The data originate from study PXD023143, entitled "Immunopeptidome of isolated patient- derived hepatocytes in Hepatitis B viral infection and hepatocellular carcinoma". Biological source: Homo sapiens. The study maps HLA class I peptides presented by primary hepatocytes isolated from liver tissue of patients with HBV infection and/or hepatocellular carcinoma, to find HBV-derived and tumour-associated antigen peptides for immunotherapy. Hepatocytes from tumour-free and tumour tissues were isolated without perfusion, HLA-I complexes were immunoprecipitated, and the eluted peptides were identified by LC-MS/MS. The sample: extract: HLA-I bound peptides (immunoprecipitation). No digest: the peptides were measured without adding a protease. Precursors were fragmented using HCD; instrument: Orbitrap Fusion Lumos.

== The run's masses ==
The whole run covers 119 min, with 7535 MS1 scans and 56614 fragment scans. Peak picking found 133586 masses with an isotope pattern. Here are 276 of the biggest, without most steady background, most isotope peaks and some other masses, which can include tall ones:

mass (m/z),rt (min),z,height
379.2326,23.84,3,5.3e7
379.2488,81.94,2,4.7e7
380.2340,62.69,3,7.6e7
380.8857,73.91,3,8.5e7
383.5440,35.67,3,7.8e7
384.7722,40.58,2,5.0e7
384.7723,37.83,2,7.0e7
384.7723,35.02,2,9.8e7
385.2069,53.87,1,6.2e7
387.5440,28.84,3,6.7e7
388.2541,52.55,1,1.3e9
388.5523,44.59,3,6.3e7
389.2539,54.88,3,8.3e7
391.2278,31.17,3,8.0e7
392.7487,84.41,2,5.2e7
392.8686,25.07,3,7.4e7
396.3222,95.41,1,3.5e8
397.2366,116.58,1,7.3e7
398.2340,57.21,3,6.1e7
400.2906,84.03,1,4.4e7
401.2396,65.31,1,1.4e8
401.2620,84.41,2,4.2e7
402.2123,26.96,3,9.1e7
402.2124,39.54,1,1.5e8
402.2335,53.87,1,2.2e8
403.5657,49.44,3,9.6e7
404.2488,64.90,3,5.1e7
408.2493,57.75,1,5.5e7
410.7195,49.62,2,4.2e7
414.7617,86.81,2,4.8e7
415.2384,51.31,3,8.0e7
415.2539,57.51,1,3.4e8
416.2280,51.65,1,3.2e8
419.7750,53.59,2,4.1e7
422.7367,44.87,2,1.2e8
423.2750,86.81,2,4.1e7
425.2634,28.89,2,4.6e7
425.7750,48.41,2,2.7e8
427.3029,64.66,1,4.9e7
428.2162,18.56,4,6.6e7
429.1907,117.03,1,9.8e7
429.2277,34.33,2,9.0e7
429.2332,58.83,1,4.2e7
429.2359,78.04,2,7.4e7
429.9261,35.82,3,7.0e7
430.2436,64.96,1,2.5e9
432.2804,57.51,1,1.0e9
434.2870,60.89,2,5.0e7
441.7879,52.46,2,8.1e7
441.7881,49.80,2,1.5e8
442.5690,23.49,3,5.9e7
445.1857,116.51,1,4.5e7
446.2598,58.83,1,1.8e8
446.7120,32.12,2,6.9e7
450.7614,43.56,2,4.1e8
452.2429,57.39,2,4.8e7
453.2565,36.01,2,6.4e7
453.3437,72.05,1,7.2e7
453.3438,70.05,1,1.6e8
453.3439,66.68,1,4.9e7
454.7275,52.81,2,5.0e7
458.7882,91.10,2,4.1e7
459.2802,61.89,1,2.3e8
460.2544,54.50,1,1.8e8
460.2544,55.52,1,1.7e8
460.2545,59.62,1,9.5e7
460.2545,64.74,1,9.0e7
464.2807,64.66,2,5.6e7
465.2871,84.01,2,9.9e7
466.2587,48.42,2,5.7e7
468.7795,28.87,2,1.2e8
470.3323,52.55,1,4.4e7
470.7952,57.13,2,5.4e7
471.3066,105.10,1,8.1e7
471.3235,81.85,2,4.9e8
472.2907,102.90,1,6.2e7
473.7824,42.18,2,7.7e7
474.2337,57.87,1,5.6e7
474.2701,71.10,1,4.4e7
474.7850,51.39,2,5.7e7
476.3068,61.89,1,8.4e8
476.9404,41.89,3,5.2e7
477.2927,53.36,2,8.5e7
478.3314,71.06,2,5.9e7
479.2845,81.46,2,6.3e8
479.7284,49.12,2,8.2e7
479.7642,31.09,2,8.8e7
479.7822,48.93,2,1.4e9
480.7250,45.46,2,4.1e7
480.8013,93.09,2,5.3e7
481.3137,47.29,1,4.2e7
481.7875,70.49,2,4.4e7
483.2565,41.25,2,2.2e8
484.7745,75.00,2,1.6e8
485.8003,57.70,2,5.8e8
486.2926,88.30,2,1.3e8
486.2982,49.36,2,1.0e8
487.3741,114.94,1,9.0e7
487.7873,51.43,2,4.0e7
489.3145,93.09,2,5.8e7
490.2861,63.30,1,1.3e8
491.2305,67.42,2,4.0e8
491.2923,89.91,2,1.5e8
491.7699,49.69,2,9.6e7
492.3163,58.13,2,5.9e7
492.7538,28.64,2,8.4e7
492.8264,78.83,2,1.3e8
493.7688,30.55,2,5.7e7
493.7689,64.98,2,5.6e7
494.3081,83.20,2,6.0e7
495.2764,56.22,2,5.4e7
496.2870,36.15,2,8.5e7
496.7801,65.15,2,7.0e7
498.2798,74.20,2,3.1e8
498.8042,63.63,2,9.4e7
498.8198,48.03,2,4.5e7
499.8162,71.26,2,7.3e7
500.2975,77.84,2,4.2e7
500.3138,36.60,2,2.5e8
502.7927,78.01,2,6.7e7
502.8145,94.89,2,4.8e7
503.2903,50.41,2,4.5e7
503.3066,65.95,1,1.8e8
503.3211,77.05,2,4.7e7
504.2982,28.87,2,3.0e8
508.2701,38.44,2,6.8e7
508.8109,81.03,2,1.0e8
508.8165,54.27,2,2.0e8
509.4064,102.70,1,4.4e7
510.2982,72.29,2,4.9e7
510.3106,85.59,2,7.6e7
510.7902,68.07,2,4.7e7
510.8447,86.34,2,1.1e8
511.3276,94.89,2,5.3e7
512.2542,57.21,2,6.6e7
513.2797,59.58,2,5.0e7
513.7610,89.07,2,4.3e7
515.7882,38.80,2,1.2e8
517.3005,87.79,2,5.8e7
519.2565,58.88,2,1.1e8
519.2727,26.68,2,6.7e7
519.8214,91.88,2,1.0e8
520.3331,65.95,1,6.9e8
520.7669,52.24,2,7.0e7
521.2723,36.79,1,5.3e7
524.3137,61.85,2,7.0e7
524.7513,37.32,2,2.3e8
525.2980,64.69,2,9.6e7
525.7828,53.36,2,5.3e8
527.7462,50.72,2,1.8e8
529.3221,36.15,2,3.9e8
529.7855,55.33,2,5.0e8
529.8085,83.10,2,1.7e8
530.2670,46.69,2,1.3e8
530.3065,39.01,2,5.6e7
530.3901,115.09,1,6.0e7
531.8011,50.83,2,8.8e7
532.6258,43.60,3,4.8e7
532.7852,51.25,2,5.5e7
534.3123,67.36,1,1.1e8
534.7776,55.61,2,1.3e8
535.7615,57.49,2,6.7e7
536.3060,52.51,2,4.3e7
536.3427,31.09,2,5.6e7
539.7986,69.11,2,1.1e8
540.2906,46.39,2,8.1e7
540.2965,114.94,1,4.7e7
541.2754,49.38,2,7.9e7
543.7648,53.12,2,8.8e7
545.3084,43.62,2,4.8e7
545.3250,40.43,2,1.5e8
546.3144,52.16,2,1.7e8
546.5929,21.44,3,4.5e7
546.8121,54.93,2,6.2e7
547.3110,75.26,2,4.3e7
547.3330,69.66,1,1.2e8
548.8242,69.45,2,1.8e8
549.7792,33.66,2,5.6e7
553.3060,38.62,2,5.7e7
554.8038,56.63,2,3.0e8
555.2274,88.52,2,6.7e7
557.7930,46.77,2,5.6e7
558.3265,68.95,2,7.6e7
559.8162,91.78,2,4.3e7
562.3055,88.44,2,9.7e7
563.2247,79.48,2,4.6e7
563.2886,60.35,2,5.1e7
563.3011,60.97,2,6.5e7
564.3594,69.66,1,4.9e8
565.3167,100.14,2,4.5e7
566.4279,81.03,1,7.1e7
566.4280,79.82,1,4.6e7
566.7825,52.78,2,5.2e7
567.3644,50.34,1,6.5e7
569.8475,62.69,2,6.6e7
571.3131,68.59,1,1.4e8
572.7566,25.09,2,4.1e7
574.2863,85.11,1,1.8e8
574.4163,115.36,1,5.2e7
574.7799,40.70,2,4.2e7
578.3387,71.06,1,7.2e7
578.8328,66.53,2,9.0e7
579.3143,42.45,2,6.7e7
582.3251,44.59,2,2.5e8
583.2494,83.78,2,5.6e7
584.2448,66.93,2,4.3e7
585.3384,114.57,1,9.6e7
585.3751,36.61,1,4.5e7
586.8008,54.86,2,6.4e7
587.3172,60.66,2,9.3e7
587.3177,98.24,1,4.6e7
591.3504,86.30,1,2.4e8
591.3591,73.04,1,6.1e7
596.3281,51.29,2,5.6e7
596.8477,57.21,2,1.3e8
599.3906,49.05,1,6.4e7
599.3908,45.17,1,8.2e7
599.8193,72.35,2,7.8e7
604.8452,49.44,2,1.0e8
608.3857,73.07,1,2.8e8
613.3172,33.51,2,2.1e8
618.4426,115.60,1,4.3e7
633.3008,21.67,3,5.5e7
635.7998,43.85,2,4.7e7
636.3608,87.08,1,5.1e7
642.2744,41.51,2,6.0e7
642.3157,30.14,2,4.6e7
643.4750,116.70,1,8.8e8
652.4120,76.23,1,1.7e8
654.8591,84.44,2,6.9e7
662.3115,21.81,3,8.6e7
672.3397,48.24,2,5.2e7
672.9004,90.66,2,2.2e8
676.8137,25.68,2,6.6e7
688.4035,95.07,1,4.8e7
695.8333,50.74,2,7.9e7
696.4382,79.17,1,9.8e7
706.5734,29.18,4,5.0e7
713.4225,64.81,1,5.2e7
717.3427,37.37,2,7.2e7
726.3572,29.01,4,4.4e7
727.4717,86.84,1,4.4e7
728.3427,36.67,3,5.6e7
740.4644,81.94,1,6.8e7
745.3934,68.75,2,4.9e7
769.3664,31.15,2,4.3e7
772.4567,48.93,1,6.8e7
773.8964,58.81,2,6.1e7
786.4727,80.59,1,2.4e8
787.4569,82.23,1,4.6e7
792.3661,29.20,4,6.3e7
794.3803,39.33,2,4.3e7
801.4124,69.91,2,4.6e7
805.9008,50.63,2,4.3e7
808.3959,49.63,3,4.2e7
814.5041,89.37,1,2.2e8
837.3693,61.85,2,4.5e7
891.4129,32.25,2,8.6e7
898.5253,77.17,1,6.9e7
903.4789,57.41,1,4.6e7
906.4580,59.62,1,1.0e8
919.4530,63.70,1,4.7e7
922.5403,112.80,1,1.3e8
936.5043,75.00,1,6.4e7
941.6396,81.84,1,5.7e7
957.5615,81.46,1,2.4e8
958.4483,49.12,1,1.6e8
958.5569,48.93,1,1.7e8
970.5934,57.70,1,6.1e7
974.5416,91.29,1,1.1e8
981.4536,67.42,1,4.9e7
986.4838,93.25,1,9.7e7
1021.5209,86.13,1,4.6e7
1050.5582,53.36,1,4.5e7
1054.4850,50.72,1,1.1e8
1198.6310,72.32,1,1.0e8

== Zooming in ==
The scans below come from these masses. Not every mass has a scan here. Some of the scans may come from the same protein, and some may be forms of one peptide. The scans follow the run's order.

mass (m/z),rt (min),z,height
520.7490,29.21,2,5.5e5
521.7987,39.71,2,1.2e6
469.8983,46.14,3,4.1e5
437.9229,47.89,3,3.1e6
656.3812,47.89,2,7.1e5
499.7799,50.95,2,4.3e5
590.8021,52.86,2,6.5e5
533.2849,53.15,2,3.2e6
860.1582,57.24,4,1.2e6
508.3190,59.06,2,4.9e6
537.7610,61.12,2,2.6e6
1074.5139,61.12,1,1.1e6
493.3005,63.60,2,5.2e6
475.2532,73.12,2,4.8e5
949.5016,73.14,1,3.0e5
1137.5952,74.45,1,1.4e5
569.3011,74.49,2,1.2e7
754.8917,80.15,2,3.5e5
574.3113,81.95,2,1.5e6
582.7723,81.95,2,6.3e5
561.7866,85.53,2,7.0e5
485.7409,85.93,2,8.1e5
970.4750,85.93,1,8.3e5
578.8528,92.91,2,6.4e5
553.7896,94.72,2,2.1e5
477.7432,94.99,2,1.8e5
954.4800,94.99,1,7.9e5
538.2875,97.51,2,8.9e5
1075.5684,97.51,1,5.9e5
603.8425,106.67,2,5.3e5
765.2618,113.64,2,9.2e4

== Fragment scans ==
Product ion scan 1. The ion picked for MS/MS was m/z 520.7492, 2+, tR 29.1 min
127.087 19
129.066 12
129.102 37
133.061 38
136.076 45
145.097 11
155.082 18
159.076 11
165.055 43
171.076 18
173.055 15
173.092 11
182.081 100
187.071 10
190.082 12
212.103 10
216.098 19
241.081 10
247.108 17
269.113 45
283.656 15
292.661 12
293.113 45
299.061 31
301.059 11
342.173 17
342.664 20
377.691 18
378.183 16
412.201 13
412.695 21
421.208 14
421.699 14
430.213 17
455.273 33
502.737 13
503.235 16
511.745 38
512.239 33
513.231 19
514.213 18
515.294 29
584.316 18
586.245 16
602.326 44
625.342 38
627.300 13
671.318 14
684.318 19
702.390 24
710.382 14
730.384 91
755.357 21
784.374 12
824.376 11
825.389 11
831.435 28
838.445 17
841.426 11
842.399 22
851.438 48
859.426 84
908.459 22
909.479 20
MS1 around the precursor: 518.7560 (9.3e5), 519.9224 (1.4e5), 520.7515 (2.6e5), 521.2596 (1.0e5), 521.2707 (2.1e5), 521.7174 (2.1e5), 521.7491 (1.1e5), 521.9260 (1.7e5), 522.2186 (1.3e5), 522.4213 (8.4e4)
First choice: QQHHLGASY
Confidence in the match: 90%
Protein: Cyclic AMP-responsive element-binding protein 3-like protein 3 (CREB3L3, Q68CJ9)
Identified fragments: 182.081 is y1, 269.113 is y2, 136.076 is immonium Y, 511.745 is precursor-H2O^2, 512.239 is precursor-NH3^2, 755.357 is b7-NH3, 342.664 is b6-NH3^2, 513.231 is b4-H2O, 216.098 is internal GAS, 684.318 is b6-NH3, 377.691 is b7-H2O^2, 514.213 is b4-NH3, 342.173 is b6-H2O^2, 430.213 is b8^2, 378.183 is b7-NH3^2, 421.699 is b8-NH3^2, 421.208 is b8-H2O^2, 627.300 is b5-NH3, 784.374 is y7

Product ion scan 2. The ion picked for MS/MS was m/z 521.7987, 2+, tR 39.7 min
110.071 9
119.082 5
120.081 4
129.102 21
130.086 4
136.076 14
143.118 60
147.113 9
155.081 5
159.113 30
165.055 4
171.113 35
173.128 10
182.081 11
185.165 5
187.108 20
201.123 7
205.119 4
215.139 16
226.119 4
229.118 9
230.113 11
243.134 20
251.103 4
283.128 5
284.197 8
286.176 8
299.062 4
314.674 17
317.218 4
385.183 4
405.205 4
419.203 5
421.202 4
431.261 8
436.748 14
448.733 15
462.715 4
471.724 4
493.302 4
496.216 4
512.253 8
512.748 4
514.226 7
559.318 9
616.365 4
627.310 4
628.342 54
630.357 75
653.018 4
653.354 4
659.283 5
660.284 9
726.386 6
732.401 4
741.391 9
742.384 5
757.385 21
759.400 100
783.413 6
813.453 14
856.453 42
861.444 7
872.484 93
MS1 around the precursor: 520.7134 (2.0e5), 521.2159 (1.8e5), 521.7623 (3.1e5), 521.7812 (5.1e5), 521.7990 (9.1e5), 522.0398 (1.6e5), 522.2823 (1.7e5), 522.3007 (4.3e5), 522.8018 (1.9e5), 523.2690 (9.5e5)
First choice: AVIEAQNAVK
Confidence in the match: 99%
Protein: Cytoplasmic dynein 1 heavy chain 1 (DYNC1H1, Q14204)
Identified fragments: 759.400 is y7, 872.484 is y8, 630.357 is y6, 143.118 is a2, 171.113 is b2, 129.102 is y1-H2O, 243.134 is internal IE, 215.139 is internal IE-CO, 436.748 is y8^2, 559.318 is y5, 741.391 is y7-H2O, 147.113 is y1, 431.261 is y4, 284.197 is b3, 130.086 is y1-NH3, 317.218 is y3, 385.183 is internal AQNA

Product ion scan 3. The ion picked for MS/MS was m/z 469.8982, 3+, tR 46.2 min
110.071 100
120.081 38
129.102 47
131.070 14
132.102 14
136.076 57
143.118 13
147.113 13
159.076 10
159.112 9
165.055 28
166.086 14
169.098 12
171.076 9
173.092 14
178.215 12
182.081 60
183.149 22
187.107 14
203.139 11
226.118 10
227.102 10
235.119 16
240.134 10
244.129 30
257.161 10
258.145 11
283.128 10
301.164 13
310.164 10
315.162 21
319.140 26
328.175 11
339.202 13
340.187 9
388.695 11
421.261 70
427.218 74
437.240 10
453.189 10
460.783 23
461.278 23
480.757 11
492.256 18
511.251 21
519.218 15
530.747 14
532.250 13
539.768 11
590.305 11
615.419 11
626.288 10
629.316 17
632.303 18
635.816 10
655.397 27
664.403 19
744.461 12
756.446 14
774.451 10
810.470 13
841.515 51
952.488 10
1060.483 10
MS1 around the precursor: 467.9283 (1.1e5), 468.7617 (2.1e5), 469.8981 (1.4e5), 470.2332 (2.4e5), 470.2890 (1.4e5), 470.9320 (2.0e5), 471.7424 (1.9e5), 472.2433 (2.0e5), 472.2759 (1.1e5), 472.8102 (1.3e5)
First choice: HPISGHFIAEHY
Confidence in the match: 99%
Protein: Sphingolipid delta(4)-desaturase DES1 (DEGS1, O15121)
Identified fragments: 110.071 is immonium H, 182.081 is y1, 136.076 is immonium Y, 120.081 is immonium F, 319.140 is y2, 315.162 is b6^2, 492.256 is b5, 632.303 is y5, 629.316 is b6, 235.119 is b2, 519.218 is y4, 530.747 is y9^2, 480.757 is b9^2, 258.145 is internal ISG, 388.695 is b7^2, 1060.483 is y9, 635.816 is y11^2, 240.134 is internal ISG-H2O

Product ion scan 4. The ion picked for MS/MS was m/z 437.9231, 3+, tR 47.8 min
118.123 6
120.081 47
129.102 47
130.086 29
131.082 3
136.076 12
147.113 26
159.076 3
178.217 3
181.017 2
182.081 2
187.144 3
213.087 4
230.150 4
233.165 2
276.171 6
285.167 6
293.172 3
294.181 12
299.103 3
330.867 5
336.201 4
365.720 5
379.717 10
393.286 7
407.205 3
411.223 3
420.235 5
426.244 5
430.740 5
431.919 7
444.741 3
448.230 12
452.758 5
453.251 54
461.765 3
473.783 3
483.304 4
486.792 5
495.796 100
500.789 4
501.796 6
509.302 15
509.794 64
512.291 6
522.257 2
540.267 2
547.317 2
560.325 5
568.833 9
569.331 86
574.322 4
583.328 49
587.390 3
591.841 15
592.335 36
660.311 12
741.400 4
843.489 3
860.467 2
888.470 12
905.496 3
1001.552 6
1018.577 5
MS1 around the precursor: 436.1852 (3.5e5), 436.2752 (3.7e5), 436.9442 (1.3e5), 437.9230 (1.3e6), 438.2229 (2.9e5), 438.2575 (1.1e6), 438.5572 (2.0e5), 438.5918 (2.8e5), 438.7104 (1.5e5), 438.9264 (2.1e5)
First choice: GTIRSRSFIFK
Confidence in the match: 99%
Protein: Dual adapter for phosphotyrosine and 3-phosphotyrosine and 3-phosphoinositide (DAPP1, Q9UN19)
Identified fragments: 509.794 is b9^2, 453.251 is b8^2, 583.328 is b10^2, 129.102 is y1-H2O, 120.081 is immonium F, 130.086 is y1-NH3, 147.113 is y1, 294.181 is y2, 888.470 is b8-NH3, 379.717 is b7^2, 568.833 is y9-NH3^2, 431.919 is precursor-H2O^3, 512.291 is y8-NH3^2, 1001.552 is b9-NH3, 276.171 is y2-H2O, 1018.577 is b9, 336.201 is b6^2, 500.789 is b9-H2O^2, 574.322 is b10-H2O^2, 741.400 is b7-NH3, 131.082 is a2, 905.496 is b8, 159.076 is b2, 444.741 is b8-NH3^2

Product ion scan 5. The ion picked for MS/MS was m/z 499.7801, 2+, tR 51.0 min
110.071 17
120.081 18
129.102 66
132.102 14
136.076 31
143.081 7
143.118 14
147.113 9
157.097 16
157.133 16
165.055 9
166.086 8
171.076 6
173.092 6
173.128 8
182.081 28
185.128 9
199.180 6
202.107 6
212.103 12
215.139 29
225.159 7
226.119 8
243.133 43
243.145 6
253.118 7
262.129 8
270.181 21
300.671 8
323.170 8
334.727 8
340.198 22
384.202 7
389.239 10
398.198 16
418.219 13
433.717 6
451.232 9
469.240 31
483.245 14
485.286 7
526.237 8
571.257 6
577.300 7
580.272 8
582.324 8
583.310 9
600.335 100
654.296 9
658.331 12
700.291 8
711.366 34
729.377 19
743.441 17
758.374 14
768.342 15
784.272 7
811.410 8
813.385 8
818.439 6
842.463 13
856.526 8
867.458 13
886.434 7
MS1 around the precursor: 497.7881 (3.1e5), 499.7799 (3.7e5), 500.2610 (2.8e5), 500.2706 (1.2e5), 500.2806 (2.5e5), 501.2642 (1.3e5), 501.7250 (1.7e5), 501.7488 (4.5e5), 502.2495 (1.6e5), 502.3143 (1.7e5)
First choice: GVIEPNKEL
Confidence in the match: 99%
Protein: Golgin-45 (BLZF1, Q9H2G9)
Identified fragments: 600.335 is y5, 129.102 is a2, 243.133 is y2-H2O, 711.366 is y6-H2O, 469.240 is internal EPNK, 340.198 is internal PNK, 270.181 is b3, 729.377 is y6, 157.097 is b2, 132.102 is y1, 867.458 is b8, 842.463 is y7, 389.239 is y3, 583.310 is y5-NH3, 300.671 is y5^2, 582.324 is y5-H2O

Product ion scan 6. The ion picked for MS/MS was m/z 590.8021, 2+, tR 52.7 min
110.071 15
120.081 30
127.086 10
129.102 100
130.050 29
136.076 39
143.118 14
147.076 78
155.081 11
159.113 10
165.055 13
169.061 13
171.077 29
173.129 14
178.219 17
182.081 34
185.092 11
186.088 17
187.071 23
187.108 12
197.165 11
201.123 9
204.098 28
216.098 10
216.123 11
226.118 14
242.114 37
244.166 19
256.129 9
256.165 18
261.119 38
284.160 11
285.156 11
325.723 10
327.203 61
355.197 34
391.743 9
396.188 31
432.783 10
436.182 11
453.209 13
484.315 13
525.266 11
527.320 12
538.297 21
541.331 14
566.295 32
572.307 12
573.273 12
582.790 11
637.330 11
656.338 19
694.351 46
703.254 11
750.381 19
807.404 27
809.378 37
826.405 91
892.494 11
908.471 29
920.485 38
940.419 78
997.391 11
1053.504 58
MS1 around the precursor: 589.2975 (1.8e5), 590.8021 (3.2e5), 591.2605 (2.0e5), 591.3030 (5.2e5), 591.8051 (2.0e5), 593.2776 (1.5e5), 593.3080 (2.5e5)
First choice: no reliable match

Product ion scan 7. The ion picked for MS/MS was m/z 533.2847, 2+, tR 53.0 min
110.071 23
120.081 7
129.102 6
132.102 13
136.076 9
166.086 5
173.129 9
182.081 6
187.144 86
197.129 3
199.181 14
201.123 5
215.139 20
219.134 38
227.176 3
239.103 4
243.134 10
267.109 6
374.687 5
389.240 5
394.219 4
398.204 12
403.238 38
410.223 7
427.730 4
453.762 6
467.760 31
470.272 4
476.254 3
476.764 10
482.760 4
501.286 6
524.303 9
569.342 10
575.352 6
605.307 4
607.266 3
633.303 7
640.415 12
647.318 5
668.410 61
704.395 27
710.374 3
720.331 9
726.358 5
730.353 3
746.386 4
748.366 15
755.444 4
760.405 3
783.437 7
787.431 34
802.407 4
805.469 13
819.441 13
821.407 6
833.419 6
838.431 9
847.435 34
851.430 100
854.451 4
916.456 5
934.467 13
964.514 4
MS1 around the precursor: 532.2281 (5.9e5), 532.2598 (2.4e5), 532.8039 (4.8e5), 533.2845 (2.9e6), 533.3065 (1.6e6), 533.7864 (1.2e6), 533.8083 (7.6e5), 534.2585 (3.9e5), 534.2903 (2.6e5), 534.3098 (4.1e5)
First choice: TLM[Oxidation]ERTVSL
Confidence in the match: 99%
Protein: Protein NOXP20 (FAM114A1, Q8IWE2)
Identified fragments: 851.430 is y7, 187.144 is a2, 219.134 is y2, 787.431 is y7-CH4SO, 847.435 is b7, 704.395 is y6, 215.139 is b2, 748.366 is b6, 132.102 is y1, 819.441 is a7, 934.467 is b8, 783.437 is b7-CH4SO, 575.352 is y5, 501.286 is precursor-CH4SO^2, 833.419 is y7-H2O, 201.123 is y2-H2O, 647.318 is b5, 916.456 is b8-H2O, 374.687 is b6^2, 964.514 is y8, 482.760 is y8^2, 730.353 is b6-H2O, 197.129 is b2-H2O
Another precursor seems to contribute: RLAEVVHEL (2+, m/z 533.31): 398.204 is y3, 470.272 is b4, 569.342 is b5, 668.410 is b6, 805.469 is b7

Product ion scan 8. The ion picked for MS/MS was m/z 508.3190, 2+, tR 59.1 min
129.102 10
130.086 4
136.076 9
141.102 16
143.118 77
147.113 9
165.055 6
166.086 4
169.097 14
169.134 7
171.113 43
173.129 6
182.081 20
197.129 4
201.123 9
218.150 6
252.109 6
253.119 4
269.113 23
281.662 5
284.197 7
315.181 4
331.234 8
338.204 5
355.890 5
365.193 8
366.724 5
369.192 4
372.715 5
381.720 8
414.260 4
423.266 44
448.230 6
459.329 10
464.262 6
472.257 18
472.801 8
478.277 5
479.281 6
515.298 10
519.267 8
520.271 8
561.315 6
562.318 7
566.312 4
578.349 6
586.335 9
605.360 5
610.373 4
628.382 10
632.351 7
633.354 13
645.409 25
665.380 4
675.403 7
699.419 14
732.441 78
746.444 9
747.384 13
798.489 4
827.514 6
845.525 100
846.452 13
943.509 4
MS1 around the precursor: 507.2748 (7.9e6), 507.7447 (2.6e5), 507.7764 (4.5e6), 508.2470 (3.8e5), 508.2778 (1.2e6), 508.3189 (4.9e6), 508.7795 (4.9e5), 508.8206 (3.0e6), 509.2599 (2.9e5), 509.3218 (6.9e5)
First choice: AVLSWKLAK
Confidence in the match: 99%
Protein: Small integral membrane protein 15 (SMIM15, Q7Z3B0)
Identified fragments: 845.525 is y7, 732.441 is y6, 143.118 is a2, 423.266 is y7^2, 171.113 is b2, 645.409 is y5, 129.102 is y1-H2O, 628.382 is y5-NH3, 515.298 is internal LSWK, 459.329 is y4, 147.113 is y1, 201.123 is y2-NH3, 331.234 is y3, 472.801 is y8^2, 284.197 is b3, 827.514 is y7-H2O, 218.150 is y2, 366.724 is y6^2, 798.489 is b7, 414.260 is y7-H2O^2, 315.181 is internal WK, 130.086 is y1-NH3

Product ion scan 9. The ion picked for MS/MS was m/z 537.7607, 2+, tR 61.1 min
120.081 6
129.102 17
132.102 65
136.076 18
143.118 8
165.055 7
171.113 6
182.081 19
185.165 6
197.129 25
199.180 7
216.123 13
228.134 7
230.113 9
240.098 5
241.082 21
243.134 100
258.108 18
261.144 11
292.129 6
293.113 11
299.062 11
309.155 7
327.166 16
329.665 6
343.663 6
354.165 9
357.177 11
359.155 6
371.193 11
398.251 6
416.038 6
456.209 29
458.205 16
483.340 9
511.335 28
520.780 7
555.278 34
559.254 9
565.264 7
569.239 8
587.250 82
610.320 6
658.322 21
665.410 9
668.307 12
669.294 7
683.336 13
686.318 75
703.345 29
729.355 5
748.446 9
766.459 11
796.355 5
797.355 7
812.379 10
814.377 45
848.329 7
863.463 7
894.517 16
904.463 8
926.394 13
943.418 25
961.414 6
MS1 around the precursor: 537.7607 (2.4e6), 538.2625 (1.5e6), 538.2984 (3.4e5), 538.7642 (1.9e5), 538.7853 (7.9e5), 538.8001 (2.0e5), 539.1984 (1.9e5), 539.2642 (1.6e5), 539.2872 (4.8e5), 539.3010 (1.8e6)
First choice: MPTQEVQEL
Confidence in the match: 95%
Protein: WD repeat and SOCS box-containing protein 1 (WSB1, Q9Y6I7)
Identified fragments: 243.134 is y2-H2O, 587.250 is b5, 686.318 is b6, 132.102 is y1, 814.377 is b7, 555.278 is internal PTQEV, 456.209 is internal PTQE, 943.418 is b8, 658.322 is a6, 258.108 is internal QE, 458.205 is b4, 327.166 is internal PTQ, 683.336 is internal PTQEVQ, 926.394 is b8-NH3, 668.307 is b6-H2O, 261.144 is y2, 371.193 is y3-H2O, 357.177 is internal QEV, 230.113 is internal TQ, 559.254 is a5, 569.239 is b5-H2O, 309.155 is internal PTQ-H2O, 669.294 is b6-NH3, 228.134 is internal VQ, 797.355 is b7-NH3, 359.155 is internal TQE, 240.098 is internal QE-H2O

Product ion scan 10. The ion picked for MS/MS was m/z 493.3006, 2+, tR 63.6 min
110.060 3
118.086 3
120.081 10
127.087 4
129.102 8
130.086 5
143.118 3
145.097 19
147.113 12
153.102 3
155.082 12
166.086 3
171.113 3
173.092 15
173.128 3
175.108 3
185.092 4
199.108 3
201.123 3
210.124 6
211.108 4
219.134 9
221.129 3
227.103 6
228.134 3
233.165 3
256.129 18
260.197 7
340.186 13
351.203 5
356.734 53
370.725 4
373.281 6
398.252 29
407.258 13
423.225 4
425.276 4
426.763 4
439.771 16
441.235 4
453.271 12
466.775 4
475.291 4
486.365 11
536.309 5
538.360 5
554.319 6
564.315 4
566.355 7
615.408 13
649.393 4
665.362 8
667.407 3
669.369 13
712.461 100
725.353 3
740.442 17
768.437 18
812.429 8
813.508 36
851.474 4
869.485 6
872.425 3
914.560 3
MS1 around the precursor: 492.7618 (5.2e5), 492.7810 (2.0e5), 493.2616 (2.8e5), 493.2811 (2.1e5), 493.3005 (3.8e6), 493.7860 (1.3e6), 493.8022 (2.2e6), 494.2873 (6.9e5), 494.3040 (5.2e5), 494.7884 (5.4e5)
First choice: ATTPELLLK
Confidence in the match: 99%
Protein: Cytoplasmic dynein 1 heavy chain 1 (DYNC1H1, Q14204)
Identified fragments: 712.461 is y6, 356.734 is y6^2, 813.508 is y7, 398.252 is y7-H2O^2, 145.097 is a2, 256.129 is b3-H2O, 173.092 is b2, 407.258 is y7^2, 615.408 is y5, 340.186 is internal PEL, 147.113 is y1, 453.271 is internal PELL, 155.082 is b2-H2O, 486.365 is y4, 129.102 is y1-H2O, 566.355 is internal PELLL, 260.197 is y2, 373.281 is y3, 227.103 is internal PE, 130.086 is y1-NH3, 441.235 is internal TPEL, 199.108 is internal TP, 914.560 is y8, 171.113 is internal TP-CO
Another precursor seems to contribute: ATFTNVFGK (2+, m/z 492.76): 351.203 is y3, 564.315 is y5, 665.362 is y6, 812.429 is y7

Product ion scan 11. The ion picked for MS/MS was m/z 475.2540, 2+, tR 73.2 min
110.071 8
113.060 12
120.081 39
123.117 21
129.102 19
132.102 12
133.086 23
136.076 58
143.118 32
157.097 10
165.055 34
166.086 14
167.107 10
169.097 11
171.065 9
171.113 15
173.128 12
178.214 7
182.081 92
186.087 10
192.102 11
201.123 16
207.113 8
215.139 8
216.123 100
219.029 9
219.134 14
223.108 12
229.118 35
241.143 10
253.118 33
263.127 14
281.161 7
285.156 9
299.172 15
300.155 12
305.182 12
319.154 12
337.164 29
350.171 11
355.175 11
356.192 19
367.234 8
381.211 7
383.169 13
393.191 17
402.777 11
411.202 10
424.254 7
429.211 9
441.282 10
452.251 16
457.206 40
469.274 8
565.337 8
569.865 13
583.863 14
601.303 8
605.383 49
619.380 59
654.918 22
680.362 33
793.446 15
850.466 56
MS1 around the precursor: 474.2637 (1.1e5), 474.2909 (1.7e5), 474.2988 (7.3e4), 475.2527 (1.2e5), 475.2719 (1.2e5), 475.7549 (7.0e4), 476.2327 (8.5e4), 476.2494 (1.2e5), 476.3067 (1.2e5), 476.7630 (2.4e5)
First choice: GIQGIVEAY
Confidence in the match: 99%
Protein: Copine-3 (CPNE3, O75131)
Identified fragments: 182.081 is y1, 136.076 is immonium Y, 680.362 is b7-NH3, 253.118 is y2, 143.118 is a2, 356.192 is b4, 452.251 is b5-NH3, 171.113 is b2, 299.172 is b3, 300.155 is internal VEA, 441.282 is a5, 469.274 is b5, 281.161 is b3-H2O

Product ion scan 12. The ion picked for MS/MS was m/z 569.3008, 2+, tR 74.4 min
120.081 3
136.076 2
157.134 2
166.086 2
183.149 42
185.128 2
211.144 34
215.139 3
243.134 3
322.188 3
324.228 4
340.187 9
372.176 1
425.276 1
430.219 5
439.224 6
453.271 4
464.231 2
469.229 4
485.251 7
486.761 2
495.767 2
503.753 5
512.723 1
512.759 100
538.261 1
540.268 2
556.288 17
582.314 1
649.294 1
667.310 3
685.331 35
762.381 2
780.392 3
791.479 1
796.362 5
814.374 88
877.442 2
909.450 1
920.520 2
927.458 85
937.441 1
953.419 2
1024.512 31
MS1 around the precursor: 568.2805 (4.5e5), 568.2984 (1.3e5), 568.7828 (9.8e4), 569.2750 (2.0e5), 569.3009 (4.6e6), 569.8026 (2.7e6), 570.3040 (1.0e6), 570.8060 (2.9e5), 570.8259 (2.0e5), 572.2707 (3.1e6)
First choice: LPLEEAYRF
Confidence in the match: 99%
Protein: EH domain-containing protein 4 (EHD4, Q9H223)
Identified fragments: 512.759 is y8^2, 814.374 is y6, 927.458 is y7, 183.149 is a2, 685.331 is y5, 211.144 is b2, 1024.512 is y8, 556.288 is y4, 340.187 is internal PLE, 485.251 is y3, 796.362 is y6-H2O, 503.753 is y8-H2O^2, 453.271 is b4, 324.228 is b3, 469.229 is internal PLEE, 120.081 is immonium F, 322.188 is y2, 243.134 is internal LE, 215.139 is internal LE-CO, 540.268 is internal PLEEA, 136.076 is immonium Y, 486.761 is b8^2, 166.086 is y1, 464.231 is y7^2, 582.314 is b5, 425.276 is a4, 909.450 is y7-H2O, 372.176 is internal LEE

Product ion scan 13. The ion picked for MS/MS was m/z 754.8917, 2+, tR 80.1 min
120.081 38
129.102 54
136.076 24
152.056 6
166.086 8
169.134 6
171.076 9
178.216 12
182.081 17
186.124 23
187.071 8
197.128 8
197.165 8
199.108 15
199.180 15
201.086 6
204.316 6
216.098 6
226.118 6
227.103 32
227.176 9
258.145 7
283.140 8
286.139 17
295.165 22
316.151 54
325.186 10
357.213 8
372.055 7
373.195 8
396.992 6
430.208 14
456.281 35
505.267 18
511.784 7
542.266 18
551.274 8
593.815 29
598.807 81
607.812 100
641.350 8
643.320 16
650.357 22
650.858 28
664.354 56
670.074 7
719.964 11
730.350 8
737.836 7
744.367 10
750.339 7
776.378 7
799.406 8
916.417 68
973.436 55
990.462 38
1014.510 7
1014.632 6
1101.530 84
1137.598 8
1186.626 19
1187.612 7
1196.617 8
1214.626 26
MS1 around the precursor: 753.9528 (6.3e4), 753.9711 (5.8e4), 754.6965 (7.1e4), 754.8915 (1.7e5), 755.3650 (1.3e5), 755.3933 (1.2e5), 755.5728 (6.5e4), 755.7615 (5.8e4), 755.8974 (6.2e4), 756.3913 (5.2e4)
First choice: [Gln->pyro-Glu]-QLFDRTGDGKILY
Confidence in the match: 99%
Protein: Myosin light polypeptide 6 (MYL6, P60660)
Identified fragments: 607.812 is b11^2, 1101.530 is b10, 598.807 is b11-H2O^2, 916.417 is b8, 664.354 is b12^2, 973.436 is b9, 120.081 is immonium F, 1214.626 is b11, 136.076 is immonium Y, 186.124 is internal GK, 295.165 is y2, 1186.626 is a11, 542.266 is b10-H2O^2, 182.081 is y1, 643.320 is b5, 199.180 is internal IL-CO, 430.208 is internal DRTG, 744.367 is b6, 227.176 is internal IL, 1137.598 is y10, 197.128 is a2, 551.274 is b10^2, 1196.617 is b11-H2O, 511.784 is y9^2

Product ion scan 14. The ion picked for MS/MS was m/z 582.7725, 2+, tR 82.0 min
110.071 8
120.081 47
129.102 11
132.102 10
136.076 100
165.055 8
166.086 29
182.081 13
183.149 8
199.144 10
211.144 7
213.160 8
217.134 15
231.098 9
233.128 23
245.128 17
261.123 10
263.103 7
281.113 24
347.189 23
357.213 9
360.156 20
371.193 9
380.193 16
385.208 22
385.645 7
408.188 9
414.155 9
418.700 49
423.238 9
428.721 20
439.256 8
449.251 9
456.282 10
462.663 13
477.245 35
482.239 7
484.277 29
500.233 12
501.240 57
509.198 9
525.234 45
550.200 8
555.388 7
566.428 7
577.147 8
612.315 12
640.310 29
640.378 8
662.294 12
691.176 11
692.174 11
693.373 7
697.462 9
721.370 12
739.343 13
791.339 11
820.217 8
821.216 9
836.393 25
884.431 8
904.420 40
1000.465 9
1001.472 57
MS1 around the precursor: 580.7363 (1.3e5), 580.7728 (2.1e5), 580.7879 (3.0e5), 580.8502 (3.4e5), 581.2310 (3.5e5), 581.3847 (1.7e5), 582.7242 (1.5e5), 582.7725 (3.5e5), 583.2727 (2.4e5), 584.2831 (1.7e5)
First choice: YPLEHPFDF
Confidence in the match: 99%
Protein: Sphingosine-1-phosphate lyase 1 (SGPL1, O95470)
Identified fragments: 136.076 is immonium Y, 501.240 is y8^2, 1001.472 is y8, 120.081 is immonium F, 525.234 is y4, 904.420 is y7, 477.245 is internal PLEH, 166.086 is y1, 640.310 is b5, 281.113 is y2, 233.128 is a2, 360.156 is internal PFD, 245.128 is internal PF, 380.193 is internal LEH, 217.134 is internal PF-CO, 721.370 is internal PLEHPF, 500.233 is b8^2, 612.315 is a5, 662.294 is y5, 791.339 is y6, 261.123 is b2, 183.149 is internal PL-CO, 884.431 is b7, 110.071 is immonium H, 263.103 is y2-H2O, 211.144 is internal PL

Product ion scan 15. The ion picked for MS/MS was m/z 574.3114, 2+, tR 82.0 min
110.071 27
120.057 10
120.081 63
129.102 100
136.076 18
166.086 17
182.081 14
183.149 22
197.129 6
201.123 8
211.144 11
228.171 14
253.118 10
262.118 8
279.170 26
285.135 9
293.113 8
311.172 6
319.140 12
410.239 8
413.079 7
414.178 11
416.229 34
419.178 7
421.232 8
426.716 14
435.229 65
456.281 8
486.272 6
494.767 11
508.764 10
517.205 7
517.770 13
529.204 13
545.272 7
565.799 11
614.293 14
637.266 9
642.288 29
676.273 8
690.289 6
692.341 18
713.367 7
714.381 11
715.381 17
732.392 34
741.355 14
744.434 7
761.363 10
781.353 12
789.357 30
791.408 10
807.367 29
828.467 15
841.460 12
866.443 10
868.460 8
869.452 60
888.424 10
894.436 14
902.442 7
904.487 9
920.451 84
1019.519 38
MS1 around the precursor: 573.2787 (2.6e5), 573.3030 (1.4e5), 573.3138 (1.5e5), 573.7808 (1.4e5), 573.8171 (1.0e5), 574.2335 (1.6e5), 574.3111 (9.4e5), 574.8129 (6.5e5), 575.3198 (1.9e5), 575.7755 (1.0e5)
First choice: KVLDFEHFL
Confidence in the match: 99%
Protein: Myosin light polypeptide 6 (MYL6, P60660)
Identified fragments: 920.451 is y7, 435.229 is b7^2, 120.081 is immonium F, 869.452 is b7, 1019.519 is y8, 732.392 is b6, 416.229 is y3, 789.357 is y6-H2O, 807.367 is y6, 110.071 is immonium H, 279.170 is y2, 692.341 is y5, 426.716 is b7-NH3^2, 228.171 is b2, 529.204 is internal DFEH, 841.460 is a7, 565.799 is precursor-NH3^2, 211.144 is b2-NH3, 414.178 is internal FEH, 714.381 is b6-H2O, 508.764 is b8^2, 285.135 is internal HF, 456.281 is b4, 902.442 is y7-H2O, 545.272 is y4

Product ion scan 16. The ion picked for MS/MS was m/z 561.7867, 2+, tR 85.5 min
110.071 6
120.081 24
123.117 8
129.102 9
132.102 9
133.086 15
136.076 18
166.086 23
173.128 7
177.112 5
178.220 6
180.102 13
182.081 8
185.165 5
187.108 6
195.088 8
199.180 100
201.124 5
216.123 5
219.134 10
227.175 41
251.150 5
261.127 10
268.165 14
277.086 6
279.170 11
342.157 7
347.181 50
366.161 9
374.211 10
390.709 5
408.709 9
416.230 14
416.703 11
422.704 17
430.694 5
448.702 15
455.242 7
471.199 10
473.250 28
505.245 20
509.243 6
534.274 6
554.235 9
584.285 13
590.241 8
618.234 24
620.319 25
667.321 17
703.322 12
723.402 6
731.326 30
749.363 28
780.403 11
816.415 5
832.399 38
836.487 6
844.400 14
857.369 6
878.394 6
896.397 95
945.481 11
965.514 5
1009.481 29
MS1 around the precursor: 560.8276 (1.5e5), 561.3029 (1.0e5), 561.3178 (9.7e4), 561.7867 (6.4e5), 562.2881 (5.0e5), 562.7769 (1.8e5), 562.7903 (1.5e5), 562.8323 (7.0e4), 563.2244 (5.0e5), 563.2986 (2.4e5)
First choice: ILM[Oxidation]EFGHLF
Confidence in the match: 99%
Protein: WD repeat and SOCS box-containing protein 1 (WSB1, Q9Y6I7)
Identified fragments: 199.180 is a2, 896.397 is y7, 227.175 is b2, 832.399 is y7-CH4SO, 1009.481 is y8, 749.363 is y6, 473.250 is y4, 620.319 is y5, 120.081 is immonium F, 166.086 is y1, 505.245 is y8^2, 422.704 is b7^2, 448.702 is y7^2, 844.400 is b7, 416.230 is y3, 416.703 is y7-CH4SO^2, 279.170 is y2, 780.403 is b7-CH4SO, 945.481 is y8-CH4SO, 374.211 is b3, 261.127 is internal LM[Oxidation], 471.199 is internal EFGH, 195.088 is internal GH, 455.242 is y4-H2O, 342.157 is internal FGH, 277.086 is internal M[Oxidation]E, 110.071 is immonium H, 878.394 is y7-H2O, 251.150 is internal HL

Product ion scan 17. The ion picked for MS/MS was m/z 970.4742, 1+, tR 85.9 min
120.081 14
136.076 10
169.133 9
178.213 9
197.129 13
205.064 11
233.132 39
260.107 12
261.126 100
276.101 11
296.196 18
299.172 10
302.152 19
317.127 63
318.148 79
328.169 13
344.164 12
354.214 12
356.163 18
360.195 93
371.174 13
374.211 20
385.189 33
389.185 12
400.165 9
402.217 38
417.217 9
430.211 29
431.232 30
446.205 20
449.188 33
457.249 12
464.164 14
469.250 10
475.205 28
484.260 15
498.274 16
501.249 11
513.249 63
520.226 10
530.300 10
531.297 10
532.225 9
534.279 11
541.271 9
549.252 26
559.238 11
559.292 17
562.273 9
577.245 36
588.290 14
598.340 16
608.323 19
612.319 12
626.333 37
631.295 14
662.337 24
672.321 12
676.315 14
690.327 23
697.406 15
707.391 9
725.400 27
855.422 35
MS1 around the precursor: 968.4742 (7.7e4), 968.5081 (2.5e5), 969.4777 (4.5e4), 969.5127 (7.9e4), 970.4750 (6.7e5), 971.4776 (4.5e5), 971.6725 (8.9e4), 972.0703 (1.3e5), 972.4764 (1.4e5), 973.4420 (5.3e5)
First choice: GAMGIM[Oxidation]LVY
Confidence in the match: 90%
Protein: Ras-related protein Rab-8A (RAB8A, P61006) (or a close relative)
Identified fragments: 513.249 is b6-CH4SO, 317.127 is b4, 402.217 is a5, 626.333 is b7-CH4SO, 577.245 is b6, 430.211 is b5, 725.400 is b8-CH4SO, 549.252 is a6, 662.337 is a7, 690.327 is b7, 672.321 is b7-H2O, 260.107 is b3, 559.238 is b6-H2O, 136.076 is immonium Y, 541.271 is y4

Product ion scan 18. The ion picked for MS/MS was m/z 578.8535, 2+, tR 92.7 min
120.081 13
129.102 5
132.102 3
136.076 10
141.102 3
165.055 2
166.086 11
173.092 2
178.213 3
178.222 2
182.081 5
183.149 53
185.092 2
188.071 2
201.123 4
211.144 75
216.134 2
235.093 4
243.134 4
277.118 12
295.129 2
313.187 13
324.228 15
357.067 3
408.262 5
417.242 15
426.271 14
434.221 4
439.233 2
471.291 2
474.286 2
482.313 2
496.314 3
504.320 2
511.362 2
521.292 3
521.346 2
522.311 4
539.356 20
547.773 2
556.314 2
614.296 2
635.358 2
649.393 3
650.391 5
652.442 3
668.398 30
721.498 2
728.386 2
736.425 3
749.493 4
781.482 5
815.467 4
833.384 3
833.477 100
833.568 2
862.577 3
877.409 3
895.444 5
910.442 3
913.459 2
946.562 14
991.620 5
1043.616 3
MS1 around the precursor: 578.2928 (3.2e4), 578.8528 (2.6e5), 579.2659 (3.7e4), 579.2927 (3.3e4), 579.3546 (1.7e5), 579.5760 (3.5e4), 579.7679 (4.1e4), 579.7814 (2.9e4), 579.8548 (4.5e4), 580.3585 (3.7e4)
First choice: LPIPSKLLEF
Confidence in the match: 99%
Protein: WD repeat and SOCS box-containing protein 1 (WSB1, Q9Y6I7)
Identified fragments: 833.477 is y7, 211.144 is b2, 183.149 is a2, 668.398 is internal PSKLLE, 539.356 is internal PSKLL, 324.228 is b3, 417.242 is y7^2, 946.562 is y8, 426.271 is internal IPSK, 120.081 is immonium F, 313.187 is internal PSK, 277.118 is y2-H2O, 166.086 is y1, 991.620 is b9, 749.493 is b7, 522.311 is y9^2, 815.467 is y7-H2O, 243.134 is internal LE, 496.314 is b9^2, 1043.616 is y9, 736.425 is y6, 521.292 is y4, 649.393 is y5, 862.577 is b8, 721.498 is a7, 216.134 is internal SK, 295.129 is y2, 185.092 is internal PS

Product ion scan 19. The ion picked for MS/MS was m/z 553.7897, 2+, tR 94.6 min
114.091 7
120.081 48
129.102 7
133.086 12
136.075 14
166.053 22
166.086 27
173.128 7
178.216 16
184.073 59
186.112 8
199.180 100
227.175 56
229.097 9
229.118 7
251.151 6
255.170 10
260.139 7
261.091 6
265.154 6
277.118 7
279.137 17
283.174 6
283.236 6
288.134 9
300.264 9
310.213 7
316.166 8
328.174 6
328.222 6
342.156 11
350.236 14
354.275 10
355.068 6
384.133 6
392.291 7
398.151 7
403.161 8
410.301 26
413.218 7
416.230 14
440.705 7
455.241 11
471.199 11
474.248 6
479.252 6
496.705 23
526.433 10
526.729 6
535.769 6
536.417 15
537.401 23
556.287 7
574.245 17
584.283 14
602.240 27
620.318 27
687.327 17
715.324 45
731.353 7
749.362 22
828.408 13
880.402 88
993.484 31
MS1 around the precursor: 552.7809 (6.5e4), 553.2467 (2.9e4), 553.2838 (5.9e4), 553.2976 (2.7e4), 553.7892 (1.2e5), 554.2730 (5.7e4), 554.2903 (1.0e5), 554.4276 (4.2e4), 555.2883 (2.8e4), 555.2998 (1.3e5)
Against scan 16, this peptide measures about 15.99 Da lighter. Recurring here: scan 16's b2, y1, y3, y5 and y6. Moved by the same mass, divided by the ion's charge: scan 16's b7 to 828.408, y7 to 880.402, y7^2 to 440.705, y8 to 993.484.
First choice: ILMEFGHLF
Confidence in the match: 99%
Protein: WD repeat and SOCS box-containing protein 1 (WSB1, Q9Y6I7)
Identified fragments: 199.180 is a2, 880.402 is y7, 227.175 is b2, 120.081 is immonium F, 993.484 is y8, 620.318 is y5, 166.086 is y1, 749.362 is y6, 416.230 is y3, 828.408 is b7, 342.156 is internal FGH, 455.241 is y4-H2O, 471.199 is internal EFGH, 277.118 is internal EF, 731.353 is y6-H2O, 440.705 is y7^2, 251.151 is internal HL, 261.091 is internal ME

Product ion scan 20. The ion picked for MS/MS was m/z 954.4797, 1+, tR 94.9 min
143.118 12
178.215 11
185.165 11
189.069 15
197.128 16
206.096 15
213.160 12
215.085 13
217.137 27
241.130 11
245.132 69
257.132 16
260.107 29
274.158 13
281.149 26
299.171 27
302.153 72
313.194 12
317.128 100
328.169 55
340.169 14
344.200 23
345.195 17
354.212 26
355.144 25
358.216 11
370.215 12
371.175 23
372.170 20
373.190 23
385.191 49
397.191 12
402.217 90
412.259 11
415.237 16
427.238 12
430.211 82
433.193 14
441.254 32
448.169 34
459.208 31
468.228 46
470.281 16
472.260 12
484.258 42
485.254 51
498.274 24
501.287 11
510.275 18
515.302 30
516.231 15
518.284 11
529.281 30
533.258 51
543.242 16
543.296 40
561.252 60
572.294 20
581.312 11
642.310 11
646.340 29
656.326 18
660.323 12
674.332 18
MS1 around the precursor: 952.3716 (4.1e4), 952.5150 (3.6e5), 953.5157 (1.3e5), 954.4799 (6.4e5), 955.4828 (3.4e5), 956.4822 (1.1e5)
Relative to scan 17, the neutral mass is about 15.99 Da lighter. Recurring here: that scan's b3, b4 and b5. Moved by the same mass: that scan's b6 to 561.252, b7 to 674.332.
First choice: GAMGIMLVY
Confidence in the match: 99%
Protein: Ras-related protein Rab-8A (RAB8A, P61006) (or a close relative)
Identified fragments: 317.128 is b4, 402.217 is a5, 430.211 is b5, 302.153 is internal MGI, 561.252 is b6, 533.258 is a6, 646.340 is a7, 260.107 is b3, 281.149 is y2, 373.190 is internal AMGI, 344.200 is internal MLV, 656.326 is b7-H2O, 674.332 is b7, 543.242 is b6-H2O, 415.237 is internal GIML, 433.193 is internal MGIM, 358.216 is internal IML

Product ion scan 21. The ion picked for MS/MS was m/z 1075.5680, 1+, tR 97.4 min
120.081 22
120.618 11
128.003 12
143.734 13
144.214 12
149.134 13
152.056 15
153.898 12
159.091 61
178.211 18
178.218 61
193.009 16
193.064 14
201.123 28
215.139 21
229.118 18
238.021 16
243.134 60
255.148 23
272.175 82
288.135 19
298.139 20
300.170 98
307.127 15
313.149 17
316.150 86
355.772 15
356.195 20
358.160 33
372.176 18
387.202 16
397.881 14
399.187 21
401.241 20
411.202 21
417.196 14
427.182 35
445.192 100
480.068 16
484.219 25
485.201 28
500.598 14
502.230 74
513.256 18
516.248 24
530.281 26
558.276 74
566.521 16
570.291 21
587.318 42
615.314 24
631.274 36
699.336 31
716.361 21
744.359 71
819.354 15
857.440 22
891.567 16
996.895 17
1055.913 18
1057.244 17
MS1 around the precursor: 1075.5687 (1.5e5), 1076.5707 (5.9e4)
First choice: WLSDLEITV
Confidence in the match: 99%
Protein: Kelch-like protein 11 (KLHL11, Q9NVR0)
Identified fragments: 445.192 is internal SDLE, 300.170 is b2, 316.150 is internal LSD, 272.175 is a2, 502.230 is b4, 744.359 is b6, 159.091 is immonium W, 587.318 is a5, 358.160 is internal DLE, 201.123 is y2-H2O, 484.219 is b4-H2O, 615.314 is b5, 857.440 is b7, 716.361 is a6, 298.139 is internal LSD-H2O, 387.202 is b3

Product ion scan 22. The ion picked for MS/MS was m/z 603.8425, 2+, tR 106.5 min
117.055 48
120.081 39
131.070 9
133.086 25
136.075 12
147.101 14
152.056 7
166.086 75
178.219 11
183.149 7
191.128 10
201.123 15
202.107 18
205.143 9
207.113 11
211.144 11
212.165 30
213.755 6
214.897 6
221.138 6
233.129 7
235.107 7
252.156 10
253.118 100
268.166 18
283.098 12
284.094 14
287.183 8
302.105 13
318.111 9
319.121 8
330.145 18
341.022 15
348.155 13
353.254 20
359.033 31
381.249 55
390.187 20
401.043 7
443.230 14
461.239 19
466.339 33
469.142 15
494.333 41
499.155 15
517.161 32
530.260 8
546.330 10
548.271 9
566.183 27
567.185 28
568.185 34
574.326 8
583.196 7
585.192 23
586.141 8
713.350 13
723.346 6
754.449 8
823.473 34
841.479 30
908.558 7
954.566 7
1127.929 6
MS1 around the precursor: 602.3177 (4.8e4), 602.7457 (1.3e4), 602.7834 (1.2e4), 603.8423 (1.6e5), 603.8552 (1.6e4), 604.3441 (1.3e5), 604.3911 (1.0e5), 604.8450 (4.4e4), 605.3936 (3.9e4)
First choice: LPIGIPYSISF
Confidence in the match: 99%
Protein: Sphingolipid delta(4)-desaturase DES1 (DEGS1, O15121)
Identified fragments: 253.118 is y2, 166.086 is y1, 381.249 is b4, 494.333 is b5, 120.081 is immonium F, 823.473 is b8-H2O, 466.339 is a5, 841.479 is b8, 353.254 is a4, 461.239 is internal IPYS, 268.166 is internal PIG, 330.145 is internal PYS-H2O, 713.350 is y6, 348.155 is internal PYS, 136.075 is immonium Y, 211.144 is b2, 548.271 is internal PYSIS, 754.449 is b7, 954.566 is b9, 183.149 is a2, 235.107 is y2-H2O

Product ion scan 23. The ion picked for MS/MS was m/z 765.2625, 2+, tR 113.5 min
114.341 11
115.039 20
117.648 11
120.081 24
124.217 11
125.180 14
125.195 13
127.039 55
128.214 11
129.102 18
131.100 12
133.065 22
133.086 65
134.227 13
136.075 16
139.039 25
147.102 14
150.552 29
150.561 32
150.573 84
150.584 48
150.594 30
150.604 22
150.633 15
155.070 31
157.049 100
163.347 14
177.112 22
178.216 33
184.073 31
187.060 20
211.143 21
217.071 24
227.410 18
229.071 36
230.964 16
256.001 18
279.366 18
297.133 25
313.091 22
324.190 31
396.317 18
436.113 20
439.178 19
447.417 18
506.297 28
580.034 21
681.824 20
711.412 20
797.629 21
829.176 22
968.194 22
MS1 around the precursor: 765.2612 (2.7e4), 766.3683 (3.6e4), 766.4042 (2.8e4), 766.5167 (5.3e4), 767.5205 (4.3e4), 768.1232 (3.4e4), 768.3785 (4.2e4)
First choice: no peptide assigned

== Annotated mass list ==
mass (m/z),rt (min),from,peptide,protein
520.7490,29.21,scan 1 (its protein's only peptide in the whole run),QQHHLGASY,CREB3L3 (rests on one peptide)
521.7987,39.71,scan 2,AVIEAQNAVK,DYNC1H1
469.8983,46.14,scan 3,HPISGHFIAEHY,DEGS1
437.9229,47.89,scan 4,GTIRSRSFIFK,DAPP1
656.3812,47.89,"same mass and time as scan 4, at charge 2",GTIRSRSFIFK,DAPP1
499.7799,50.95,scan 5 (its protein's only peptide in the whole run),GVIEPNKEL,BLZF1 (rests on one peptide)
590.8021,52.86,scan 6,no label,-
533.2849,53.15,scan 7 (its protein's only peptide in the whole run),TLM[Oxidation]ERTVSL,FAM114A1 (rests on one peptide)
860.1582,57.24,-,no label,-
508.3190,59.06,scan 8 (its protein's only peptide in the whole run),AVLSWKLAK,SMIM15 (rests on one peptide)
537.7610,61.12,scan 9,MPTQEVQEL,WSB1
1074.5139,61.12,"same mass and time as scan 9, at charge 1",MPTQEVQEL,WSB1
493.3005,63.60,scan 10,ATTPELLLK,DYNC1H1
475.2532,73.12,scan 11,GIQGIVEAY,CPNE3
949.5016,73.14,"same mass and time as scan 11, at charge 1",GIQGIVEAY,CPNE3
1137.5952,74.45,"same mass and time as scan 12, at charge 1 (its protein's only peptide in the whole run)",LPLEEAYRF,EHD4 (rests on one peptide)
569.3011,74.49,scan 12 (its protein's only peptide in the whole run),LPLEEAYRF,EHD4 (rests on one peptide)
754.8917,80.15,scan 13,[Gln->pyro-Glu]-QLFDRTGDGKILY,MYL6
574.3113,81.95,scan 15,KVLDFEHFL,MYL6
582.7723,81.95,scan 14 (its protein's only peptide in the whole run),YPLEHPFDF,SGPL1 (rests on one peptide)
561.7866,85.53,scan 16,ILM[Oxidation]EFGHLF,WSB1
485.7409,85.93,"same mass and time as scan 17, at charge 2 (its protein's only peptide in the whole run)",GAMGIM[Oxidation]LVY,RAB8A (or a close relative) (rests on one peptide)
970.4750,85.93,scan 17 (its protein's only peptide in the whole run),GAMGIM[Oxidation]LVY,RAB8A (or a close relative) (rests on one peptide)
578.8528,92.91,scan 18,LPIPSKLLEF,WSB1
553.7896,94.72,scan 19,ILMEFGHLF,WSB1
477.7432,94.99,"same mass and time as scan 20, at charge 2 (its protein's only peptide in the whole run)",GAMGIMLVY,RAB8A (or a close relative) (rests on one peptide)
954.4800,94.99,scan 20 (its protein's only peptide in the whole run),GAMGIMLVY,RAB8A (or a close relative) (rests on one peptide)
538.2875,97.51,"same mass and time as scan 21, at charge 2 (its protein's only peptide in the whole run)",WLSDLEITV,KLHL11 (rests on one peptide)
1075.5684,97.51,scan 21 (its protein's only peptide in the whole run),WLSDLEITV,KLHL11 (rests on one peptide)
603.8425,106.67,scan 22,LPIGIPYSISF,DEGS1
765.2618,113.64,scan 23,no label,-

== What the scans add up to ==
- Scans 2 and 10: 2 peptides of Cytoplasmic dynein 1 heavy chain 1 (DYNC1H1, Q14204). These scans cover residues 2625-2633 and 3288-3297 of its 4646 residues.
- Scans 3 and 22: 2 peptides of Sphingolipid delta(4)-desaturase DES1 (DEGS1, O15121). These scans cover residues 114-124 and 223-234 of its 323 residues.
- Scans 9, 16, 18 and 19: 3 peptides of WD repeat and SOCS box-containing protein 1 (WSB1, Q9Y6I7). These scans cover residues 290-298 and 399-416 of its 421 residues.
- Scans 13 and 15: 2 peptides of Myosin light polypeptide 6 (MYL6, P60660). These scans cover residues 17-29 and 63-71 of its 151 residues.